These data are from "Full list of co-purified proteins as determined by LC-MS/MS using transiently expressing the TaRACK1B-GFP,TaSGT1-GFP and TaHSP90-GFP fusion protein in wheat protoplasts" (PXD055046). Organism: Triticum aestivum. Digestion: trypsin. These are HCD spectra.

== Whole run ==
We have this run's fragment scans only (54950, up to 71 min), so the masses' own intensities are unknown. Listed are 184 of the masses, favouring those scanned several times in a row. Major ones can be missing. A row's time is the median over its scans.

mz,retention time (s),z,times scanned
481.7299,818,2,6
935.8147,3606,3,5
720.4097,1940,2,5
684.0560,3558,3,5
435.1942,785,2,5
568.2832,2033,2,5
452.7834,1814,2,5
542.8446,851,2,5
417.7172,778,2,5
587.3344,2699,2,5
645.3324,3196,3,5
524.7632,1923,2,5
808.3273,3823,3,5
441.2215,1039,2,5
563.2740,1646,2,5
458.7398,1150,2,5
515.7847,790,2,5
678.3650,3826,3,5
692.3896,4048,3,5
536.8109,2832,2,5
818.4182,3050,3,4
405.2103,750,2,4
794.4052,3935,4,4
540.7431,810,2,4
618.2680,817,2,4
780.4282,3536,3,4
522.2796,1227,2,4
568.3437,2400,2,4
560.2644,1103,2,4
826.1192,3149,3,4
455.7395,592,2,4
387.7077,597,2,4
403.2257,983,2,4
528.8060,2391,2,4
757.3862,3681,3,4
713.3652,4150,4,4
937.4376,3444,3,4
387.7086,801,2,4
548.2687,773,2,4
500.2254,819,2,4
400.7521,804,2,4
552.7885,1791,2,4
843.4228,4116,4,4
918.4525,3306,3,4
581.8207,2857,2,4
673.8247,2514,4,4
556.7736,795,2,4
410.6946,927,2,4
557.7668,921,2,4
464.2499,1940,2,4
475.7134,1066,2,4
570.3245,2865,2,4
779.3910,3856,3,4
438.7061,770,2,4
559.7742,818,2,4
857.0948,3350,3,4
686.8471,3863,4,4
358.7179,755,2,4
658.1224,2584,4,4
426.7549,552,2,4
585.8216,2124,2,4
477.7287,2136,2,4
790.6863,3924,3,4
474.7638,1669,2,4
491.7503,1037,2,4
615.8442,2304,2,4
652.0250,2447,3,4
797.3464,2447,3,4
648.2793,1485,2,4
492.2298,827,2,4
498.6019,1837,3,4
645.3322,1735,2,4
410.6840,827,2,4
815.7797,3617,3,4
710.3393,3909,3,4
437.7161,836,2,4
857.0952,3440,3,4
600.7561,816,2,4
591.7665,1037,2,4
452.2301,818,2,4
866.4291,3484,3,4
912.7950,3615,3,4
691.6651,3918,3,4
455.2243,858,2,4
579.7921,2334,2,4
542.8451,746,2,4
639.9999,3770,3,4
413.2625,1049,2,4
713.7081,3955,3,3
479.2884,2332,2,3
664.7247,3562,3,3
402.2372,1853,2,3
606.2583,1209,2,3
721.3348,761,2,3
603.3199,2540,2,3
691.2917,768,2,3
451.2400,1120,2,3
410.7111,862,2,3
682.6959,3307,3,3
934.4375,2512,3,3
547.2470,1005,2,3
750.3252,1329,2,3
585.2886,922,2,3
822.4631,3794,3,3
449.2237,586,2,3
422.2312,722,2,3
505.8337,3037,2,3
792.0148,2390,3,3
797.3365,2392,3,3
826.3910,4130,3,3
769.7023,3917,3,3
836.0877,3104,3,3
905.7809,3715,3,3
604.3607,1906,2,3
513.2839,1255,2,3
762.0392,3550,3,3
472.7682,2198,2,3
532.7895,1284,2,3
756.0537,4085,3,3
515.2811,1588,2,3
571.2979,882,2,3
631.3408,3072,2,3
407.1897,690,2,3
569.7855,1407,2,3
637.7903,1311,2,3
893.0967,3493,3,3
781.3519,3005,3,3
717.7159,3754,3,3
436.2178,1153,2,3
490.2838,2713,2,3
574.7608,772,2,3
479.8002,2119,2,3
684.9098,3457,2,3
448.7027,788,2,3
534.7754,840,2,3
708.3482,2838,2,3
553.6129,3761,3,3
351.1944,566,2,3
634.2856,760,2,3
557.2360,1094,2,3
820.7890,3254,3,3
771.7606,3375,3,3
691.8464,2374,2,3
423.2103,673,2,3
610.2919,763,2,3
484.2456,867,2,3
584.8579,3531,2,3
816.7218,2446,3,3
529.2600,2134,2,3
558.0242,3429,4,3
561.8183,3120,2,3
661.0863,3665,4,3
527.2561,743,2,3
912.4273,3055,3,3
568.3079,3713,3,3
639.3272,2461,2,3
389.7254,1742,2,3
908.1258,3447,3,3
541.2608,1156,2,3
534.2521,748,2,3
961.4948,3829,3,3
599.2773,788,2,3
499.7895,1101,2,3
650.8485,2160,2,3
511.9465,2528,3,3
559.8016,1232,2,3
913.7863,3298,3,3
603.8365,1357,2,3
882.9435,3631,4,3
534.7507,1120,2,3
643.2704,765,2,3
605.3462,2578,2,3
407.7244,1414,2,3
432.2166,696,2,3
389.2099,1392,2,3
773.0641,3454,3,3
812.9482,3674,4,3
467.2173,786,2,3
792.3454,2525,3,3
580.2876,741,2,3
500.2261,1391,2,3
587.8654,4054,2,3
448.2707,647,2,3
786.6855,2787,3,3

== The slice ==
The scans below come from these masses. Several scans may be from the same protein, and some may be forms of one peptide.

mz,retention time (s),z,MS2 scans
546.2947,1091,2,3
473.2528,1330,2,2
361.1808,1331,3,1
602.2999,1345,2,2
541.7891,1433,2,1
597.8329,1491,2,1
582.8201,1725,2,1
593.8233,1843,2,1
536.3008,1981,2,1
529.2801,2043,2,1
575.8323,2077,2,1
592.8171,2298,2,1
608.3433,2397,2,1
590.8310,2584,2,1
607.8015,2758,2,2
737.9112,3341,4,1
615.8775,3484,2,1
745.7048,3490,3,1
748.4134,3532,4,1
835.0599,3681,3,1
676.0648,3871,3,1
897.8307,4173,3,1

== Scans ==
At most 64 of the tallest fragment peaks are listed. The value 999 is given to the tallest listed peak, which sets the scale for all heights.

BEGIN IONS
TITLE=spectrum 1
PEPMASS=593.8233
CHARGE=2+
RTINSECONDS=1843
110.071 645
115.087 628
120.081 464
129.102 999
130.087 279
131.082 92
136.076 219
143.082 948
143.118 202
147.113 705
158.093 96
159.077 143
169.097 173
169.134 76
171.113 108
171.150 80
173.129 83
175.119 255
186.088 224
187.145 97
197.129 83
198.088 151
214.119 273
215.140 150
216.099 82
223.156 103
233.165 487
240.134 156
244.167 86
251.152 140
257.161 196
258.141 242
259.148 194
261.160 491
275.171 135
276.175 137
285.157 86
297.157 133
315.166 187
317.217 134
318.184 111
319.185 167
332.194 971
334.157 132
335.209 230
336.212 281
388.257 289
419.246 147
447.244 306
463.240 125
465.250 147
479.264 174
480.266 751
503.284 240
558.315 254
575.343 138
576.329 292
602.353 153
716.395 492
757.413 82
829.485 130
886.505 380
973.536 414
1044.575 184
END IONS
Peak assignments: 115.087 a2+, 129.102 y1-H2O+, 130.087 y1-NH3+, 143.082 b2+, 147.113 y1+, 198.088 ASG-H2O internal, 214.119 b3+, 216.099 ASG internal, 285.157 GLN internal, 317.217 y3+, 388.257 y4+, 503.284 y5+, 558.315 y12++, 602.353 y6+, 716.395 y7+, 829.485 y8+, 886.505 y9+, 973.536 y10+, 1044.575 y11+
Call: AAASGLNVDAGLK - almost certain, 99%
From: glycerol kinase (LOC123190794, A0A3B6B850)

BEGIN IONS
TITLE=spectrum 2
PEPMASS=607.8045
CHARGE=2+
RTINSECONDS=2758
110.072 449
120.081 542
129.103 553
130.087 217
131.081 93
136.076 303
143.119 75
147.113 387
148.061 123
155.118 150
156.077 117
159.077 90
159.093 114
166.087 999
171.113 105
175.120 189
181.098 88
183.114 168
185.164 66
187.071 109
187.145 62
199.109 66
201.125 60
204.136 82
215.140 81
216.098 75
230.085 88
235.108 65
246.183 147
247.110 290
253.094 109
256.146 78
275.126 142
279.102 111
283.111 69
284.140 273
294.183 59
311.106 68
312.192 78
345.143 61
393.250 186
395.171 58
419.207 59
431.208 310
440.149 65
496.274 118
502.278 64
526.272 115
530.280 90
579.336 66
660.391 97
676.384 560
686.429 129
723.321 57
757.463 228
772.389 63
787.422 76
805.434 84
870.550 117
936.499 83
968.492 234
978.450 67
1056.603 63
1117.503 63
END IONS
Peak assignments: 120.081 Imm-F, 129.103 y1-H2O+, 130.087 y1-NH3+, 136.076 Imm-Y, 147.113 y1+, 159.093 Imm-W, 183.114 b2-CH4SO+, 246.183 y2+, 247.110 b2+, 393.250 y3+, 431.208 PWF internal, 440.149 M[Oxidation]YE internal, 530.280 PWFV internal, 579.336 y4+, 676.384 y5+, 787.422 y6-H2O+, 805.434 y6+, 968.492 y7+
Call: VM[Oxidation]YEPWFVK - highly likely, 90%

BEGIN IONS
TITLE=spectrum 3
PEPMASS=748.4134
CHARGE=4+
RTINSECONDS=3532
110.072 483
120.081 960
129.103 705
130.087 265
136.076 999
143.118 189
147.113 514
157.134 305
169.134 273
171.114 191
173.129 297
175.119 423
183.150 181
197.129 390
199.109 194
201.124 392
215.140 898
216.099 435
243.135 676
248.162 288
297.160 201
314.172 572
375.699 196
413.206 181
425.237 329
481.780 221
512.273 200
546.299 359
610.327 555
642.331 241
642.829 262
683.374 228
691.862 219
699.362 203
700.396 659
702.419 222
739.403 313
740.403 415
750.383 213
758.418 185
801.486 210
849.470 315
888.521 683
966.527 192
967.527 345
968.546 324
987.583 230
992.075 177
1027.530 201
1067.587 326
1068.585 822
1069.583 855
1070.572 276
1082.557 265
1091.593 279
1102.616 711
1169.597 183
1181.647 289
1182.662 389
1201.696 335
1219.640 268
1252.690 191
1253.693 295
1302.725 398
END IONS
Peak assignments: 110.072 Imm-H, 129.103 y1-H2O+, 130.087 y1-NH3+, 147.113 y1+, 216.099 b2+, 248.162 y2+, 425.237 b8-H2O++, 481.780 b9-H2O++, 699.362 y14++, 739.403 b14-NH3++, 849.470 b8-H2O+, 968.546 y28+++, 1027.530 y10+, 1067.587 b10+, 1082.557 y22-NH3++, 1169.597 y12+, 1181.647 b11+
Call: SQPIRVEGLSNLSLVDIAAGGWHSAALTK - highly likely, 90%
From: RCC1-like domain-containing protein (LOC123154285, A0A3B6RJB9)

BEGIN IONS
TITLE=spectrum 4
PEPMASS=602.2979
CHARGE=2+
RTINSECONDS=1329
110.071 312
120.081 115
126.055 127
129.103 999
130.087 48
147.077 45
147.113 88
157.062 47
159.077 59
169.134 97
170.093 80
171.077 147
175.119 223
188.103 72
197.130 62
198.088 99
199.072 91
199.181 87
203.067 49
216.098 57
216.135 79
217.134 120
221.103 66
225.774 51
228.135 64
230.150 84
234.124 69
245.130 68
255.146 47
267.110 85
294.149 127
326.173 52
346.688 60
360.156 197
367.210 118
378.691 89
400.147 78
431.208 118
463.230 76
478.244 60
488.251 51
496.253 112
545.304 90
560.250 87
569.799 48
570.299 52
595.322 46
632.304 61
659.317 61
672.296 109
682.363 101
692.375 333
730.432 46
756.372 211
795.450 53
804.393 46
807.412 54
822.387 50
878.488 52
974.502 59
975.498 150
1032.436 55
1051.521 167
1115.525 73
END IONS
Peak assignments: 110.071 Imm-H, 120.081 Imm-F, 175.119 y1+, 234.124 a2+, 463.230 y8-NH3++, 545.304 y5+, 570.299 precursor-CH4SO++, 682.363 y6+, 795.450 y7+, 878.488 y8-CH4SO+
Call: NFM[Oxidation]LHEAVAR - more likely than not, 75%
From: C2 domain-containing protein (CFC21_096821, A0A9R1LSZ0), if the peptide is right

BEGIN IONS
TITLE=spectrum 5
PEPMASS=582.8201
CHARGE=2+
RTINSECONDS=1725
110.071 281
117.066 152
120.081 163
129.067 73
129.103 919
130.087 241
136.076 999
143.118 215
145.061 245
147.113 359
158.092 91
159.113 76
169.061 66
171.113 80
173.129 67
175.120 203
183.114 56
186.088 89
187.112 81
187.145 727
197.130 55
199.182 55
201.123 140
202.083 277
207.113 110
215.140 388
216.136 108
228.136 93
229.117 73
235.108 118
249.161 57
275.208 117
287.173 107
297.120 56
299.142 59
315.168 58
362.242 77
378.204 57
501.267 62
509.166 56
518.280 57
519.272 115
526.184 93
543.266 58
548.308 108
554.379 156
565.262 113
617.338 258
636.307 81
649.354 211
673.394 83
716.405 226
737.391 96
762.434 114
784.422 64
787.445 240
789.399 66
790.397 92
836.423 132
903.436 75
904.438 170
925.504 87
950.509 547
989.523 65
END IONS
Peak assignments: 136.076 Imm-Y, 158.092 y1-NH3+, 175.120 y1+, 187.145 a2+, 197.130 b2-H2O+, 215.140 b2+, 228.136 GGI internal, 315.168 VSQ internal, 378.204 b3+, 548.308 b5+, 617.338 y6+, 716.405 y7+, 787.445 y8+, 950.509 y9+
Call: TIYAVSQGGIR - almost certain, 99%
From: C2 domain-containing protein (CFC21_096821, A0A9R1LSZ0)
Likely interfering peptide: EGQNDIYYITGESKK/3 at m/z 582.28, with 147.113 y1+, 275.208 y2+, 362.242 y3+, 649.354 y6+, 762.434 y7+, 925.504 y8+

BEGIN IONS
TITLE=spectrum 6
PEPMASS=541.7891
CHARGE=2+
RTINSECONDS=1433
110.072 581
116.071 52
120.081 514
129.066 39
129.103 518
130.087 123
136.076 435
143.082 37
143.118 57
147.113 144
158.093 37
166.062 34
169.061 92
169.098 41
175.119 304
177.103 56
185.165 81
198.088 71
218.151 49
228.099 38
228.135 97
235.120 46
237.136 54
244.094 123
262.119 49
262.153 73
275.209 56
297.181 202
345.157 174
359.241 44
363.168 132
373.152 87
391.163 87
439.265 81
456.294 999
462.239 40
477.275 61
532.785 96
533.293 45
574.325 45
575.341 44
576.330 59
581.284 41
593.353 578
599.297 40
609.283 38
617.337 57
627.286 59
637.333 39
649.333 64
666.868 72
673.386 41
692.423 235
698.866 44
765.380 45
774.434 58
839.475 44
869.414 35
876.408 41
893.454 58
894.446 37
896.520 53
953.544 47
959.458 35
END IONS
Peak assignments: 110.072 Imm-H, 120.081 Imm-F, 158.093 y1-NH3+, 169.061 b2-H2O+, 169.098 PA internal, 175.119 y1+, 235.120 HP internal, 237.136 VH internal, 244.094 b3+, 262.119 GGF internal, 297.181 y5++, 359.241 y3+, 363.168 a4+, 373.152 b4-H2O+, 391.163 b4+, 439.265 y4-NH3+, 456.294 y4+, 477.275 y9++, 532.785 precursor-H2O++, 576.330 y5-NH3+, 593.353 y5+, 599.297 a6+, 609.283 b6-H2O+, 627.286 b6+, 692.423 y6+, 896.520 y8+, 953.544 y9+
Call: EGGFVHPALR - almost certain, 99%
From: SET domain-containing protein (CFC21_084363, A0A9R1IAU6)

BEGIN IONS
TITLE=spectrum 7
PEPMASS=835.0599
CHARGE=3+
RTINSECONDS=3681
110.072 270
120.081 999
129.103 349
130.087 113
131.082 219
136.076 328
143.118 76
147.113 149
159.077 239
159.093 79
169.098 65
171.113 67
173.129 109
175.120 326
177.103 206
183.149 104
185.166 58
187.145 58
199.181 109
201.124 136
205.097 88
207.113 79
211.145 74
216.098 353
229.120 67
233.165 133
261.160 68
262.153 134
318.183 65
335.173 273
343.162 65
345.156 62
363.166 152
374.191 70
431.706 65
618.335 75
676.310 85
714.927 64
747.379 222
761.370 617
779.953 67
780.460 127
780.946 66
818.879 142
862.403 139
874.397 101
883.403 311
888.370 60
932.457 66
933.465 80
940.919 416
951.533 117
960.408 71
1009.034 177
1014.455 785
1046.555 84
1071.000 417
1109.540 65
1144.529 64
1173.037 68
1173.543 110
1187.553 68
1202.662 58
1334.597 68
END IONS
Peak assignments: 120.081 Imm-F, 131.082 a2+, 143.118 GL-CO internal, 159.077 b2+, 171.113 GL internal, 175.120 y1+, 177.103 GF-CO internal, 201.124 ID-CO internal, 205.097 GF internal, 216.098 b3+, 229.120 ID internal, 233.165 FL-CO internal, 261.160 FL internal, 318.183 GFL internal, 335.173 a4+, 343.162 NID internal, 345.156 b4-H2O+, 363.166 b4+, 374.191 y6++, 431.706 y7++, 618.335 y5+, 676.310 y11++, 747.379 y6+, 761.370 y13++, 818.879 y14++, 862.403 y7+, 874.397 y15-H2O++, 883.403 y15++, 940.919 y16++, 960.408 y8-NH3+, 1014.455 y17++, 1071.000 y18++, 1144.529 y19++, 1173.037 y20++, 1173.543 y20++ 13C, 1334.597 y11-NH3+
Call: SAGFLFDEDGLFNIDDEGRTER - highly likely, 90%
From: SWI/SNF-like complex subunit BAF250 C-terminal domain-containing protein (CFC21_083489, A0A9R1L688)

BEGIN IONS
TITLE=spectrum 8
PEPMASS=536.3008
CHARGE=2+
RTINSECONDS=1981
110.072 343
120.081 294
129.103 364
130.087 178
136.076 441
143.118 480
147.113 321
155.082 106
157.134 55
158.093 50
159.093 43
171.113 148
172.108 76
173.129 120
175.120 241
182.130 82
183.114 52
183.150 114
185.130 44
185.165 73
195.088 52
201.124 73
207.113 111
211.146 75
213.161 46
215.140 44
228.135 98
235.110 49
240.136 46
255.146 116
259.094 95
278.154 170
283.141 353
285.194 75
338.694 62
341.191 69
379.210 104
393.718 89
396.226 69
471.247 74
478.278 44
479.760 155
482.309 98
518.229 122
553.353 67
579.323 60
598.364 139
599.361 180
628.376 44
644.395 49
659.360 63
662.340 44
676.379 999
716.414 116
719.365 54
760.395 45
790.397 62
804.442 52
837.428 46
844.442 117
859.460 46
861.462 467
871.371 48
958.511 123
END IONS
Peak assignments: 120.081 Imm-F, 158.093 y1-NH3+, 175.120 y1+, 183.150 a2+, 211.146 b2+, 283.141 PGQ internal, 338.694 y6++, 379.210 y3+, 393.718 y7-H2O++, 396.226 b4+, 471.247 y9-NH3++, 478.278 y4+, 479.760 y9++, 579.323 y5+, 659.360 y6-NH3+, 676.379 y6+, 804.442 y7+, 844.442 y8-NH3+, 861.462 y8+, 958.511 y9+
Call: LPGQPTVGFR - almost certain, 99%
From: Carboxypeptidase (CFC21_057008, A0A9R1GIN8)

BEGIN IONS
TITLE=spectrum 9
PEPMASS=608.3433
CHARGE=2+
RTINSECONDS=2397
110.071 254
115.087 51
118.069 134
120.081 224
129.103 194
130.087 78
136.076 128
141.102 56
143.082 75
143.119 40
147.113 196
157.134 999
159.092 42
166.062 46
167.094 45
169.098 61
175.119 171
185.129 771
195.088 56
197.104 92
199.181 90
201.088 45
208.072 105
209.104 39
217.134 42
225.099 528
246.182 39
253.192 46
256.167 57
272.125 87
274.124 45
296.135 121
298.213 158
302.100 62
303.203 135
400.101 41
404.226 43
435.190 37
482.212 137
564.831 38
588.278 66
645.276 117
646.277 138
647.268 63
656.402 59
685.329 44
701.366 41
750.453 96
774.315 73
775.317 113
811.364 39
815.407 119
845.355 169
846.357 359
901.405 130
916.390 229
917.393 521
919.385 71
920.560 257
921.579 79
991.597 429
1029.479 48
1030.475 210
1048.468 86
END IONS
Peak assignments: 110.071 Imm-H, 120.081 Imm-F, 175.119 y1+, 197.104 a2+, 225.099 b2+, 296.135 b3+, 564.831 y10++, 750.453 y6+, 920.560 y8+, 991.597 y9+
Call: SHAGLTFLTLR - almost certain, 99%
From: Aminoacyl-transfer RNA synthetases class-II family profile domain-containing protein (CFC21_034136, A0A9R1JL15)

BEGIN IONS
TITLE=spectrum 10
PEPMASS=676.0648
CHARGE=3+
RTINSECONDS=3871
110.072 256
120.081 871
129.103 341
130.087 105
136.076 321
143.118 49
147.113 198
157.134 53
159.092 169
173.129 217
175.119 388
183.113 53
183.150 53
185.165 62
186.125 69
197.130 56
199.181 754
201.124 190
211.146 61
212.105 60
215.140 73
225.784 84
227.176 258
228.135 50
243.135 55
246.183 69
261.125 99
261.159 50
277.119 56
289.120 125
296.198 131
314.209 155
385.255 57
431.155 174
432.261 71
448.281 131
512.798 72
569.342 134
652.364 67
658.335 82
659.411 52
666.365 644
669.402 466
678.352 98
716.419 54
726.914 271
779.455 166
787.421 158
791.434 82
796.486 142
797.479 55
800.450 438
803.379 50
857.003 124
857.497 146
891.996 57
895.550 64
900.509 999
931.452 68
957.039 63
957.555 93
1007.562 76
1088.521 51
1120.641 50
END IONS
Peak assignments: 120.081 Imm-F, 173.129 IS-CO internal, 175.119 y1+, 183.113 IS-H2O internal, 183.150 PI-CO internal, 197.130 VP internal, 199.181 a2+, 201.124 IS internal, 211.146 PI internal, 215.140 IE-CO internal, 227.176 b2+, 243.135 IE internal, 261.159 LF internal, 296.198 b3-H2O+, 314.209 b3+, 385.255 y3+, 448.281 y8++, 512.798 y9++, 569.342 y10++, 669.402 y12++, 726.914 y13++, 779.455 y7-NH3+, 796.486 y7+, 800.450 y14++, 891.996 y16-NH3++, 895.550 y8+, 900.509 y16++, 957.039 y17++, 1007.562 y9-NH3+, 1120.641 y10-NH3+
Call: LISLFDSLIEVPASRPIR - almost certain, 99%
From: non-specific serine/threonine protein kinase (LOC123105362, A0A3B6KP51)

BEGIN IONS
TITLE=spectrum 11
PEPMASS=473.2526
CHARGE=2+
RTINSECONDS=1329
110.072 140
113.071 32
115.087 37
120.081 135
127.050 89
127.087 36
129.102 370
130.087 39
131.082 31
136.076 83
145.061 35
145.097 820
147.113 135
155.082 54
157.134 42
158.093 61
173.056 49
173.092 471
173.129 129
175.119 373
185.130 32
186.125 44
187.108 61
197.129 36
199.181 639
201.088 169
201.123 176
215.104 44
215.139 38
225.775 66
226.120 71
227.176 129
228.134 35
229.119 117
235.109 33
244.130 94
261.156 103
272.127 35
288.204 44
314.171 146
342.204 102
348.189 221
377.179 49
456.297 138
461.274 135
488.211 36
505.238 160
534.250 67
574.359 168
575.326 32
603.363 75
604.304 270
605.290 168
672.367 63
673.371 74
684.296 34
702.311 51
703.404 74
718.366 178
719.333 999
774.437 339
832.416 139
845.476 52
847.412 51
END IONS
Peak assignments: 158.093 y1-NH3+, 175.119 y1+, 199.181 a2+, 227.176 b2+, 342.204 b3+, 377.179 y3+, 488.211 y4-NH3+, 505.238 y4+, 604.304 y5+, 702.311 y6-NH3+, 719.333 y6+, 832.416 y7+
Call: LIDVQSDR - highly likely, 95%
From: C2 domain-containing protein (CFC21_096821, A0A9R1LSZ0)

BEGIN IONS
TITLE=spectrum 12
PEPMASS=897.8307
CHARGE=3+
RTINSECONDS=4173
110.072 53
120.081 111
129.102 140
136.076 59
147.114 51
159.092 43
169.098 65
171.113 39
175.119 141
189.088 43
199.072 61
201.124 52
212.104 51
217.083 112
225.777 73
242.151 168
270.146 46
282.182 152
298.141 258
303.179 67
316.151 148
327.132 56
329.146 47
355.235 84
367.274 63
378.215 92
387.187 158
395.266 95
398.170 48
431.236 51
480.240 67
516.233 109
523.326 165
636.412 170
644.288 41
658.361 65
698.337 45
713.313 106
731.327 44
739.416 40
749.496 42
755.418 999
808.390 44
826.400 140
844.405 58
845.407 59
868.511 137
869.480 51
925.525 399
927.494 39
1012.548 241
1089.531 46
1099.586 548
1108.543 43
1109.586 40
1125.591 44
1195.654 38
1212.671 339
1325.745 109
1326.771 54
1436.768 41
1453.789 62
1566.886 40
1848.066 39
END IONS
Peak assignments: 169.098 PA internal, 171.113 VA internal, 175.119 y1+, 189.088 a2+, 199.072 b2-H2O+, 201.124 TV internal, 212.104 PN internal, 217.083 b2+, 242.151 IQ internal, 282.182 IPA internal, 298.141 b3-H2O+, 303.179 y2+, 316.151 b3+, 329.146 AEQ internal, 355.235 LIQ internal, 378.215 y6++, 387.187 b4+, 395.266 IPAL internal, 431.236 y3+, 516.233 b5+, 523.326 PALIQ internal, 636.412 PALIQI internal, 644.288 b6+, 658.361 y5+, 713.313 b7-H2O+, 731.327 b7+, 755.418 y6+, 826.400 b8-H2O+, 844.405 b8+, 845.407 b8+ 13C, 868.511 y7+, 925.525 y8+, 1012.548 y9+, 1099.586 y10+, 1108.543 b11-NH3+, 1125.591 b11+, 1195.654 y11-NH3+, 1212.671 y11+, 1325.745 y12+, 1436.768 y13-NH3+, 1453.789 y13+, 1566.886 y14+, 1848.066 y17+
Call: DTVAEQSIPALIQILSSGLPNLQQR - almost certain, 99%
From: C2 domain-containing protein (CFC21_096821, A0A9R1LSZ0)

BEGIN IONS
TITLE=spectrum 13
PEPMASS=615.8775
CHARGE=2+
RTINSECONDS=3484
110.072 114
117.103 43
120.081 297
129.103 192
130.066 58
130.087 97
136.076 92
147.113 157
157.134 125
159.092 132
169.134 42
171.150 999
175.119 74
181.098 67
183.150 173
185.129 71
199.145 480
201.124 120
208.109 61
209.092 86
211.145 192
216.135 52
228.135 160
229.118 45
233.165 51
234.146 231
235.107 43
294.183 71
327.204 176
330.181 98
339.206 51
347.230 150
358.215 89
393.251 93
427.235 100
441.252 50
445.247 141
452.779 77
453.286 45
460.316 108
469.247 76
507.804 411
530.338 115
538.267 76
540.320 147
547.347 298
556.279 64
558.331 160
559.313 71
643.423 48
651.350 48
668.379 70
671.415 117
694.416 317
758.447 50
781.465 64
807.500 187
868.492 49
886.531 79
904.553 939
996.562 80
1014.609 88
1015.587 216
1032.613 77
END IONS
Peak assignments: 120.081 Imm-F, 129.103 y1-H2O+, 130.087 y1-NH3+, 147.113 y1+, 171.150 a2+, 183.150 PL-CO internal, 199.145 b2+, 201.124 SL internal, 211.145 PL internal, 216.135 y2-H2O+, 228.135 VQ internal, 234.146 y2+, 235.107 FS internal, 327.204 b3+, 339.206 QPL internal, 347.230 y3+, 358.215 PLF internal, 445.247 PLFS internal, 452.779 y8++, 460.316 y4+, 507.804 y9-H2O++, 547.347 y5+, 558.331 PLFSL internal, 671.415 PLFSLL internal, 694.416 y6+, 807.500 y7+, 904.553 y8+, 1014.609 y9-H2O+, 1015.587 y9-NH3+, 1032.613 y9+
Call: VVQPLFSLLSK - almost certain, 99%
From: C2 domain-containing protein (CFC21_096821, A0A9R1LSZ0)

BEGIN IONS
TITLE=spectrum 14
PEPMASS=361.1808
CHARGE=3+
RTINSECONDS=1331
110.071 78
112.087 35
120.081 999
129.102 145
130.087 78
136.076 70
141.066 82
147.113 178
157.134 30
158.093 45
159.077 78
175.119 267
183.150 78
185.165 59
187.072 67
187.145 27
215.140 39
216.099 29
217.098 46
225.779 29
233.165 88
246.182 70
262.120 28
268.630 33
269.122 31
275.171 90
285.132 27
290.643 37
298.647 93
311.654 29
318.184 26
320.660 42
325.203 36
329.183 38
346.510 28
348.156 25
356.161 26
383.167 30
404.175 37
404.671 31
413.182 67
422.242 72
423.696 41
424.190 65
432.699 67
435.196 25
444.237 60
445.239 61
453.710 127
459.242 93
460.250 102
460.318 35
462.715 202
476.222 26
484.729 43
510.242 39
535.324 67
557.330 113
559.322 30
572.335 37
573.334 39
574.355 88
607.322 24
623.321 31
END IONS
Peak assignments: none
Call: no peptide assigned

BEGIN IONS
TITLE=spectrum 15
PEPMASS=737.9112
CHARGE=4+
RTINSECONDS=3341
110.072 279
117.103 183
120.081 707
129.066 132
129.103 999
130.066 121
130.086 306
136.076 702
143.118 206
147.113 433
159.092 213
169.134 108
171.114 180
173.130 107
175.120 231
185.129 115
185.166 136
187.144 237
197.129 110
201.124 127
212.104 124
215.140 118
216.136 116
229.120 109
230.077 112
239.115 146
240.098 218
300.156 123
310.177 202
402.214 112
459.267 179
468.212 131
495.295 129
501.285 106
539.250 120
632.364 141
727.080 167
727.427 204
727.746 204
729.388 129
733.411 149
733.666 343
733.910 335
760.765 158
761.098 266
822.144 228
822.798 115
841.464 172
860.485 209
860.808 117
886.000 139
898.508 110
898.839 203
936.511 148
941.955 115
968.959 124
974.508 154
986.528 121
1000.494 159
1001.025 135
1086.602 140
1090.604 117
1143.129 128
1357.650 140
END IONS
Peak assignments: none
Call: none found

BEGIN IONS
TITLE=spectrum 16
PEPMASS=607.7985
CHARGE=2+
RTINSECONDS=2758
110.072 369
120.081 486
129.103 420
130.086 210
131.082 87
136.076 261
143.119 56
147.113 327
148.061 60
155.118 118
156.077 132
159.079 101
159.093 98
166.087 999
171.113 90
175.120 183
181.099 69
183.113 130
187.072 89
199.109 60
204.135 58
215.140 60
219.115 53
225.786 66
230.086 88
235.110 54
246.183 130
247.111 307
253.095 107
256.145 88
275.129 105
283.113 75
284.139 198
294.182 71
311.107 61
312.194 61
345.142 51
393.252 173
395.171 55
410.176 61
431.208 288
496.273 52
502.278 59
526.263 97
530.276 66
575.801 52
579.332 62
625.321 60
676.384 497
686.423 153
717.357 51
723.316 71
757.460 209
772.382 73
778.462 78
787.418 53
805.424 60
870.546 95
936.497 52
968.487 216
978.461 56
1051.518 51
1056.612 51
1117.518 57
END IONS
Same precursor as scan 2 and at about the same time. Shared peaks include that scan's b2+, y1+, y2+, y3+, y4+, y5+, y6+ and y7+.
Peak assignments: 120.081 Imm-F, 129.103 y1-H2O+, 130.086 y1-NH3+, 136.076 Imm-Y, 147.113 y1+, 159.093 Imm-W, 183.113 b2-CH4SO+, 219.115 a2+, 246.183 y2+, 247.111 b2+, 393.252 y3+, 410.176 b3+, 431.208 PWF internal, 530.276 PWFV internal, 575.801 precursor-CH4SO++, 579.332 y4+, 676.384 y5+, 787.418 y6-H2O+, 805.424 y6+, 968.487 y7+
Call: VM[Oxidation]YEPWFVK - almost certain, 99%

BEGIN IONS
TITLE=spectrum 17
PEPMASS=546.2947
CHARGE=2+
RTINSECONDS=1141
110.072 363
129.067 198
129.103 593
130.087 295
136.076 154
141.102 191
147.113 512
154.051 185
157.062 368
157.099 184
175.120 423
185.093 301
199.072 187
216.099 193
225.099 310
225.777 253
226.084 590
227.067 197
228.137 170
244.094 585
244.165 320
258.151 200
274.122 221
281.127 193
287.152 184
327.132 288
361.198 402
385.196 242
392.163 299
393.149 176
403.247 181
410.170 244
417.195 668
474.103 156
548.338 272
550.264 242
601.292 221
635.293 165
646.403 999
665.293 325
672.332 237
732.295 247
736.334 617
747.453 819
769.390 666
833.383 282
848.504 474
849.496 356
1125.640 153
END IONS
Peak assignments: 129.103 y1-H2O+, 130.087 y1-NH3+, 147.113 y1+, 216.099 a2+, 226.084 b2-H2O+, 227.067 b2-NH3+, 244.094 b2+, 244.165 y2+, 327.132 b3-H2O+, 403.247 VFR internal, 646.403 y5+, 747.453 y6+, 848.504 y7+
Call: ENTTVFRPK - highly likely, 90%
From: glycerol kinase (LOC123190794, A0A3B6B850)

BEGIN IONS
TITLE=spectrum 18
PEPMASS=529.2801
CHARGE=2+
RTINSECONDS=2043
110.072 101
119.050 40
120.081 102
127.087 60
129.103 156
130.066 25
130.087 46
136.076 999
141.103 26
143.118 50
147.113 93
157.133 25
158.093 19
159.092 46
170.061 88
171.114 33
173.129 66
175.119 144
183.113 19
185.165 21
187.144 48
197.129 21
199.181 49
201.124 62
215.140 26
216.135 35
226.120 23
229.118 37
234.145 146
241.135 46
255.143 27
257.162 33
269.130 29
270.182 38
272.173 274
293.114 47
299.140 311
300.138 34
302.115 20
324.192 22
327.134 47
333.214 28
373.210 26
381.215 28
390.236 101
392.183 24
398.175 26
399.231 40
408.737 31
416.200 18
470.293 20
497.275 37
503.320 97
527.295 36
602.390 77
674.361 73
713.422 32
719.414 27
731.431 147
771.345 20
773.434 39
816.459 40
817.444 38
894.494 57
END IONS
Peak assignments: 129.103 y1-H2O+, 130.087 y1-NH3+, 136.076 Imm-Y, 143.118 LG-CO internal, 147.113 y1+, 171.114 LG internal, 201.124 EV-CO internal, 216.135 y2-H2O+, 229.118 EV internal, 234.145 y2+, 270.182 VLG internal, 293.114 YE internal, 299.140 a2+, 327.134 b2+, 333.214 y3+, 373.210 y4-NH3+, 390.236 y4+, 392.183 YEV internal, 503.320 y5+, 602.390 y6+, 713.422 y7-H2O+, 731.431 y7+, 894.494 y8+
Call: YYEVLGVSK - almost certain, 99%
From: Uncharacterized protein (CFC21_088637, A0A9R1IK08)

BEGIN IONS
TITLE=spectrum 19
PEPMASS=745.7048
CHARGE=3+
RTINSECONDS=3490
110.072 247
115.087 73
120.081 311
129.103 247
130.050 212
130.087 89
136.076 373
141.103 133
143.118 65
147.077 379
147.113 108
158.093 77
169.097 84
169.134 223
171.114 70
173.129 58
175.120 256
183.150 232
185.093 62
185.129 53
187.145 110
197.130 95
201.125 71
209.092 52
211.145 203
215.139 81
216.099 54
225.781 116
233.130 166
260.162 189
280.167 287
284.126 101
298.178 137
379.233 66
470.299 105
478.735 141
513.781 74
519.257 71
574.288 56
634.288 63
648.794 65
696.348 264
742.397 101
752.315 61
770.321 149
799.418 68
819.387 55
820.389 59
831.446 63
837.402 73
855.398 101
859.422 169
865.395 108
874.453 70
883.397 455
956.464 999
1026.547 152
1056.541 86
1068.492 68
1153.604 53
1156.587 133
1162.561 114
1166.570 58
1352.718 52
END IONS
Peak assignments: 110.072 Imm-H, 120.081 Imm-F, 136.076 Imm-Y, 143.118 GL-CO internal, 158.093 y1-NH3+, 169.134 PV-CO internal, 171.114 GL internal, 173.129 VT-CO internal, 175.120 y1+, 183.150 LP-CO internal, 185.129 LA internal, 197.130 PV internal, 201.125 VT internal, 211.145 LP internal, 215.139 a2+, 280.167 PVT-H2O internal, 298.178 PVT internal, 478.735 y7++, 519.257 y8-H2O++, 696.348 y5+, 752.315 b7-H2O+, 770.321 b7+, 855.398 b16-H2O++, 859.422 y6+, 865.395 b8-H2O+, 883.397 b8+, 956.464 y7+, 1156.587 y9+, 1162.561 b11-H2O+, 1352.718 y11+
Call: ELAHDM[Oxidation]GLPVTVPYSTWFR - highly likely, 90%
From: Carboxypeptidase (CFC21_057008, A0A9R1GIN8)

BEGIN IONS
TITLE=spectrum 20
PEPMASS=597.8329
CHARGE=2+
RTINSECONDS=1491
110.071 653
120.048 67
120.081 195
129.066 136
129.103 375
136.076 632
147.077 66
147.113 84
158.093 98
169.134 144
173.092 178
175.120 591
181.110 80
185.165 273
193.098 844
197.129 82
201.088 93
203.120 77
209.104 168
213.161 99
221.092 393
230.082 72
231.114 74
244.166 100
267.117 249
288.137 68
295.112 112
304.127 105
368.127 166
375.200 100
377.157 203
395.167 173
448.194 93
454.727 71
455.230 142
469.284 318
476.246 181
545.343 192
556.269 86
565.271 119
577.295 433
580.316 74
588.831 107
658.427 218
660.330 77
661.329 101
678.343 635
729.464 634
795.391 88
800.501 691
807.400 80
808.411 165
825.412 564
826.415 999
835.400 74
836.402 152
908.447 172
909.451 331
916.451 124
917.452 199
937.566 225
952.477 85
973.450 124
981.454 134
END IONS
Peak assignments: 110.071 Imm-H, 158.093 y1-NH3+, 175.120 y1+, 377.157 b3-H2O+, 395.167 b3+, 448.194 b4-H2O+, 469.284 y9++, 545.343 y5+, 588.831 precursor-H2O++, 658.427 y6+, 729.464 y7+, 800.501 y8+, 937.566 y9+
Call: EQHAAISALVR - almost certain, 99%
From: C2 domain-containing protein (CFC21_096821, A0A9R1LSZ0)
Likely interfering peptide: GYM[Oxidation]FTTTAER/2 at m/z 596.77, with 221.092 b2+, 368.127 b3+, 375.200 y3+, 476.246 y4+, 577.295 y5+, 678.343 y6+, 825.412 y7+

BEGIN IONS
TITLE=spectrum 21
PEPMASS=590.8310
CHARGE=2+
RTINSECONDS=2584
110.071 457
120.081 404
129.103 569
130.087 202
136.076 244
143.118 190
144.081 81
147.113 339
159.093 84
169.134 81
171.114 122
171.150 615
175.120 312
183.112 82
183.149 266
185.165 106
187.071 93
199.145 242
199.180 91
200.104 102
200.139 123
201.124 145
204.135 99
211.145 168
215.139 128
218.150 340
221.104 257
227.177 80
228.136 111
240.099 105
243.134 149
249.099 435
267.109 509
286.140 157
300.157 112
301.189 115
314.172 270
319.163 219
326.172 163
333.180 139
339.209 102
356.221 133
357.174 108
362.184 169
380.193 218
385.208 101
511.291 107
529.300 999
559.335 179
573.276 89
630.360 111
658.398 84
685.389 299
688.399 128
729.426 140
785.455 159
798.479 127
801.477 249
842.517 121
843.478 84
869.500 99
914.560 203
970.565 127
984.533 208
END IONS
Peak assignments: 110.071 Imm-H, 129.103 y1-H2O+, 130.087 y1-NH3+, 147.113 y1+, 200.139 y2-H2O+, 201.124 y2-NH3+, 218.150 y2+, 249.099 b2-H2O+, 267.109 b2+, 300.157 LDA internal, 333.180 y3+, 356.221 LLE internal, 362.184 b3-H2O+, 380.193 b3+, 688.399 y6+, 801.477 y7+, 914.560 y8+
Call: EHLLELLDAK - almost certain, 99%
From: Aminoacyl-transfer RNA synthetases class-II family profile domain-containing protein (CFC21_034136, A0A9R1JL15)

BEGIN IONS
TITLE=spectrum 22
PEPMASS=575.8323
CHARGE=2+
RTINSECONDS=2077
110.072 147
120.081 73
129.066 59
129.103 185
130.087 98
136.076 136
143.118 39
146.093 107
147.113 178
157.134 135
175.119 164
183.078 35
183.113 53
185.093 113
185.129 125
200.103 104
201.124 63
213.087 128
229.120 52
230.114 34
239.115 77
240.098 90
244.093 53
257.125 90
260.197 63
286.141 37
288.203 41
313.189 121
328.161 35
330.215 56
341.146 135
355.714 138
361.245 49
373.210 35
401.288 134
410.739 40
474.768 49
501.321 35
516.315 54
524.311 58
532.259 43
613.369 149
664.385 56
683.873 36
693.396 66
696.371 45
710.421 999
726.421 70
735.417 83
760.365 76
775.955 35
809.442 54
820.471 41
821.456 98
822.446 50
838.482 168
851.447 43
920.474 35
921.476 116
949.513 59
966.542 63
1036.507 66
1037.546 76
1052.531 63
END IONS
Peak assignments: 157.134 a2+, 175.119 y1+, 185.093 PD-CO internal, 185.129 b2+, 200.103 AQ internal, 201.124 DL-CO internal, 213.087 PD internal, 229.120 DL internal, 257.125 QQ internal, 288.203 y2+, 313.189 b3+, 328.161 AQQ internal, 355.714 y6++, 401.288 y3+, 410.739 y7-H2O++, 474.768 y8-H2O++, 516.315 y4+, 613.369 y5+, 693.396 y6-NH3+, 710.421 y6+, 820.471 y7-H2O+, 821.456 y7-NH3+, 838.482 y7+, 949.513 y8-NH3+, 966.542 y8+
Call: IAQQPPDLLR - almost certain, 99%
From: SET domain-containing protein (CFC21_084363, A0A9R1IAU6)

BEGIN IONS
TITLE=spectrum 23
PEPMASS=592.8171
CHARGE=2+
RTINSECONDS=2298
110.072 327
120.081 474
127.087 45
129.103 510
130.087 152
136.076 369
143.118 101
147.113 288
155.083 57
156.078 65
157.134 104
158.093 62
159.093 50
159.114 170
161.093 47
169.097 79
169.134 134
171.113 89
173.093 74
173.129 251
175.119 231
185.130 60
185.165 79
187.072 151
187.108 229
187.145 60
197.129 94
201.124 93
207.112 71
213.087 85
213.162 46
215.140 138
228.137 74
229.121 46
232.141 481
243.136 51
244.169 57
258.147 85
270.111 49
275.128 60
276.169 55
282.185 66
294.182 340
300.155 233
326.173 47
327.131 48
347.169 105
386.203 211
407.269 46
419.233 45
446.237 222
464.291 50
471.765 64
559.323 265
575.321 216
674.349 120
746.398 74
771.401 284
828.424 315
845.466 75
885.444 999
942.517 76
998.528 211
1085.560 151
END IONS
Peak assignments: 127.087 GP-CO internal, 143.118 LG-CO internal, 155.083 GP internal, 158.093 y1-NH3+, 159.114 a2+, 169.097 b2-H2O+, 171.113 LG internal, 173.129 SL-CO internal, 175.119 y1+, 185.165 IV-CO internal, 187.108 b2+, 201.124 SL internal, 213.087 PD internal, 213.162 IV internal, 228.137 LGG internal, 229.121 DI internal, 232.141 y2+, 258.147 SLG internal, 270.111 GPD internal, 282.185 b3-H2O+, 326.173 PDI internal, 327.131 GGPD internal, 347.169 y3+, 386.203 y7++, 446.237 y4+, 559.323 y5+, 674.349 y6+, 771.401 y7+, 828.424 y8+, 885.444 y9+, 998.528 y10+, 1085.560 y11+
Call: VSLGGPDIVDGR - almost certain, 99%
From: SET domain-containing protein (CFC21_084363, A0A9R1IAU6)

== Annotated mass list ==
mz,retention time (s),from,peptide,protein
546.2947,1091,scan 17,ENTTVFRPK,glycerol kinase (A0A3B6B850)
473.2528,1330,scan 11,LIDVQSDR,C2 domain-containing protein (A0A9R1LSZ0)
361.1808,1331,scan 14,not assigned,-
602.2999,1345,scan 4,NFM[Oxidation]LHEAVAR (uncertain),"C2 domain-containing protein (A0A9R1LSZ0), if the peptide is right"
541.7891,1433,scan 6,EGGFVHPALR,SET domain-containing protein (A0A9R1IAU6)
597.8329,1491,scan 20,EQHAAISALVR,C2 domain-containing protein (A0A9R1LSZ0)
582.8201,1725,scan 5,TIYAVSQGGIR,C2 domain-containing protein (A0A9R1LSZ0)
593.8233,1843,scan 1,AAASGLNVDAGLK,glycerol kinase (A0A3B6B850)
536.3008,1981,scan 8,LPGQPTVGFR,Carboxypeptidase (A0A9R1GIN8)
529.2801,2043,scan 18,YYEVLGVSK,Uncharacterized protein (A0A9R1IK08)
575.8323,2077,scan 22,IAQQPPDLLR,SET domain-containing protein (A0A9R1IAU6)
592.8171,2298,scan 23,VSLGGPDIVDGR,SET domain-containing protein (A0A9R1IAU6)
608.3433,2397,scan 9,SHAGLTFLTLR,Aminoacyl-transfer RNA synthetases class-II family profile domain-containing protein (A0A9R1JL15)
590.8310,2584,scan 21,EHLLELLDAK,Aminoacyl-transfer RNA synthetases class-II family profile domain-containing protein (A0A9R1JL15)
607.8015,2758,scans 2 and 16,VM[Oxidation]YEPWFVK,-
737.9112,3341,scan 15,not assigned,-
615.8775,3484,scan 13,VVQPLFSLLSK,C2 domain-containing protein (A0A9R1LSZ0)
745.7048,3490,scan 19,ELAHDM[Oxidation]GLPVTVPYSTWFR,Carboxypeptidase (A0A9R1GIN8)
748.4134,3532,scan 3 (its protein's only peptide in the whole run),SQPIRVEGLSNLSLVDIAAGGWHSAALTK,RCC1-like domain-containing protein (A0A3B6RJB9) (rests on one peptide)
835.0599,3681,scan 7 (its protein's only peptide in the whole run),SAGFLFDEDGLFNIDDEGRTER,SWI/SNF-like complex subunit BAF250 C-terminal domain-containing protein (A0A9R1L688) (rests on one peptide)
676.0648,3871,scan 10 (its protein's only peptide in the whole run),LISLFDSLIEVPASRPIR,non-specific serine/threonine protein kinase (A0A3B6KP51) (rests on one peptide)
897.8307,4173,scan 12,DTVAEQSIPALIQILSSGLPNLQQR,C2 domain-containing protein (A0A9R1LSZ0)

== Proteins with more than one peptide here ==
- Scans 1 and 17: 2 peptides of glycerol kinase (LOC123190794, A0A3B6B850). These scans cover residues 73-85 and 498-506 of its 534 residues.
- Scans 5, 11, 12, 13 and 20: 5 peptides of C2 domain-containing protein (CFC21_096821, A0A9R1LSZ0). These scans cover residues 158-168, 695-702, 1324-1334, 1519-1529 and 1599-1623 of its 2136 residues. Scan 4 may belong here too.
- Scans 6, 22 and 23: 3 peptides of SET domain-containing protein (CFC21_084363, A0A9R1IAU6). These scans cover residues 49-58, 63-72 and 364-375 of its 485 residues.
- Scans 8 and 19: 2 peptides of Carboxypeptidase (CFC21_057008, A0A9R1GIN8). These scans cover residues 34-43 and 395-413 of its 471 residues.
- Scans 9 and 21: 2 peptides of Aminoacyl-transfer RNA synthetases class-II family profile domain-containing protein (CFC21_034136, A0A9R1JL15). These scans cover residues 140-150 and 498-507 of its 701 residues.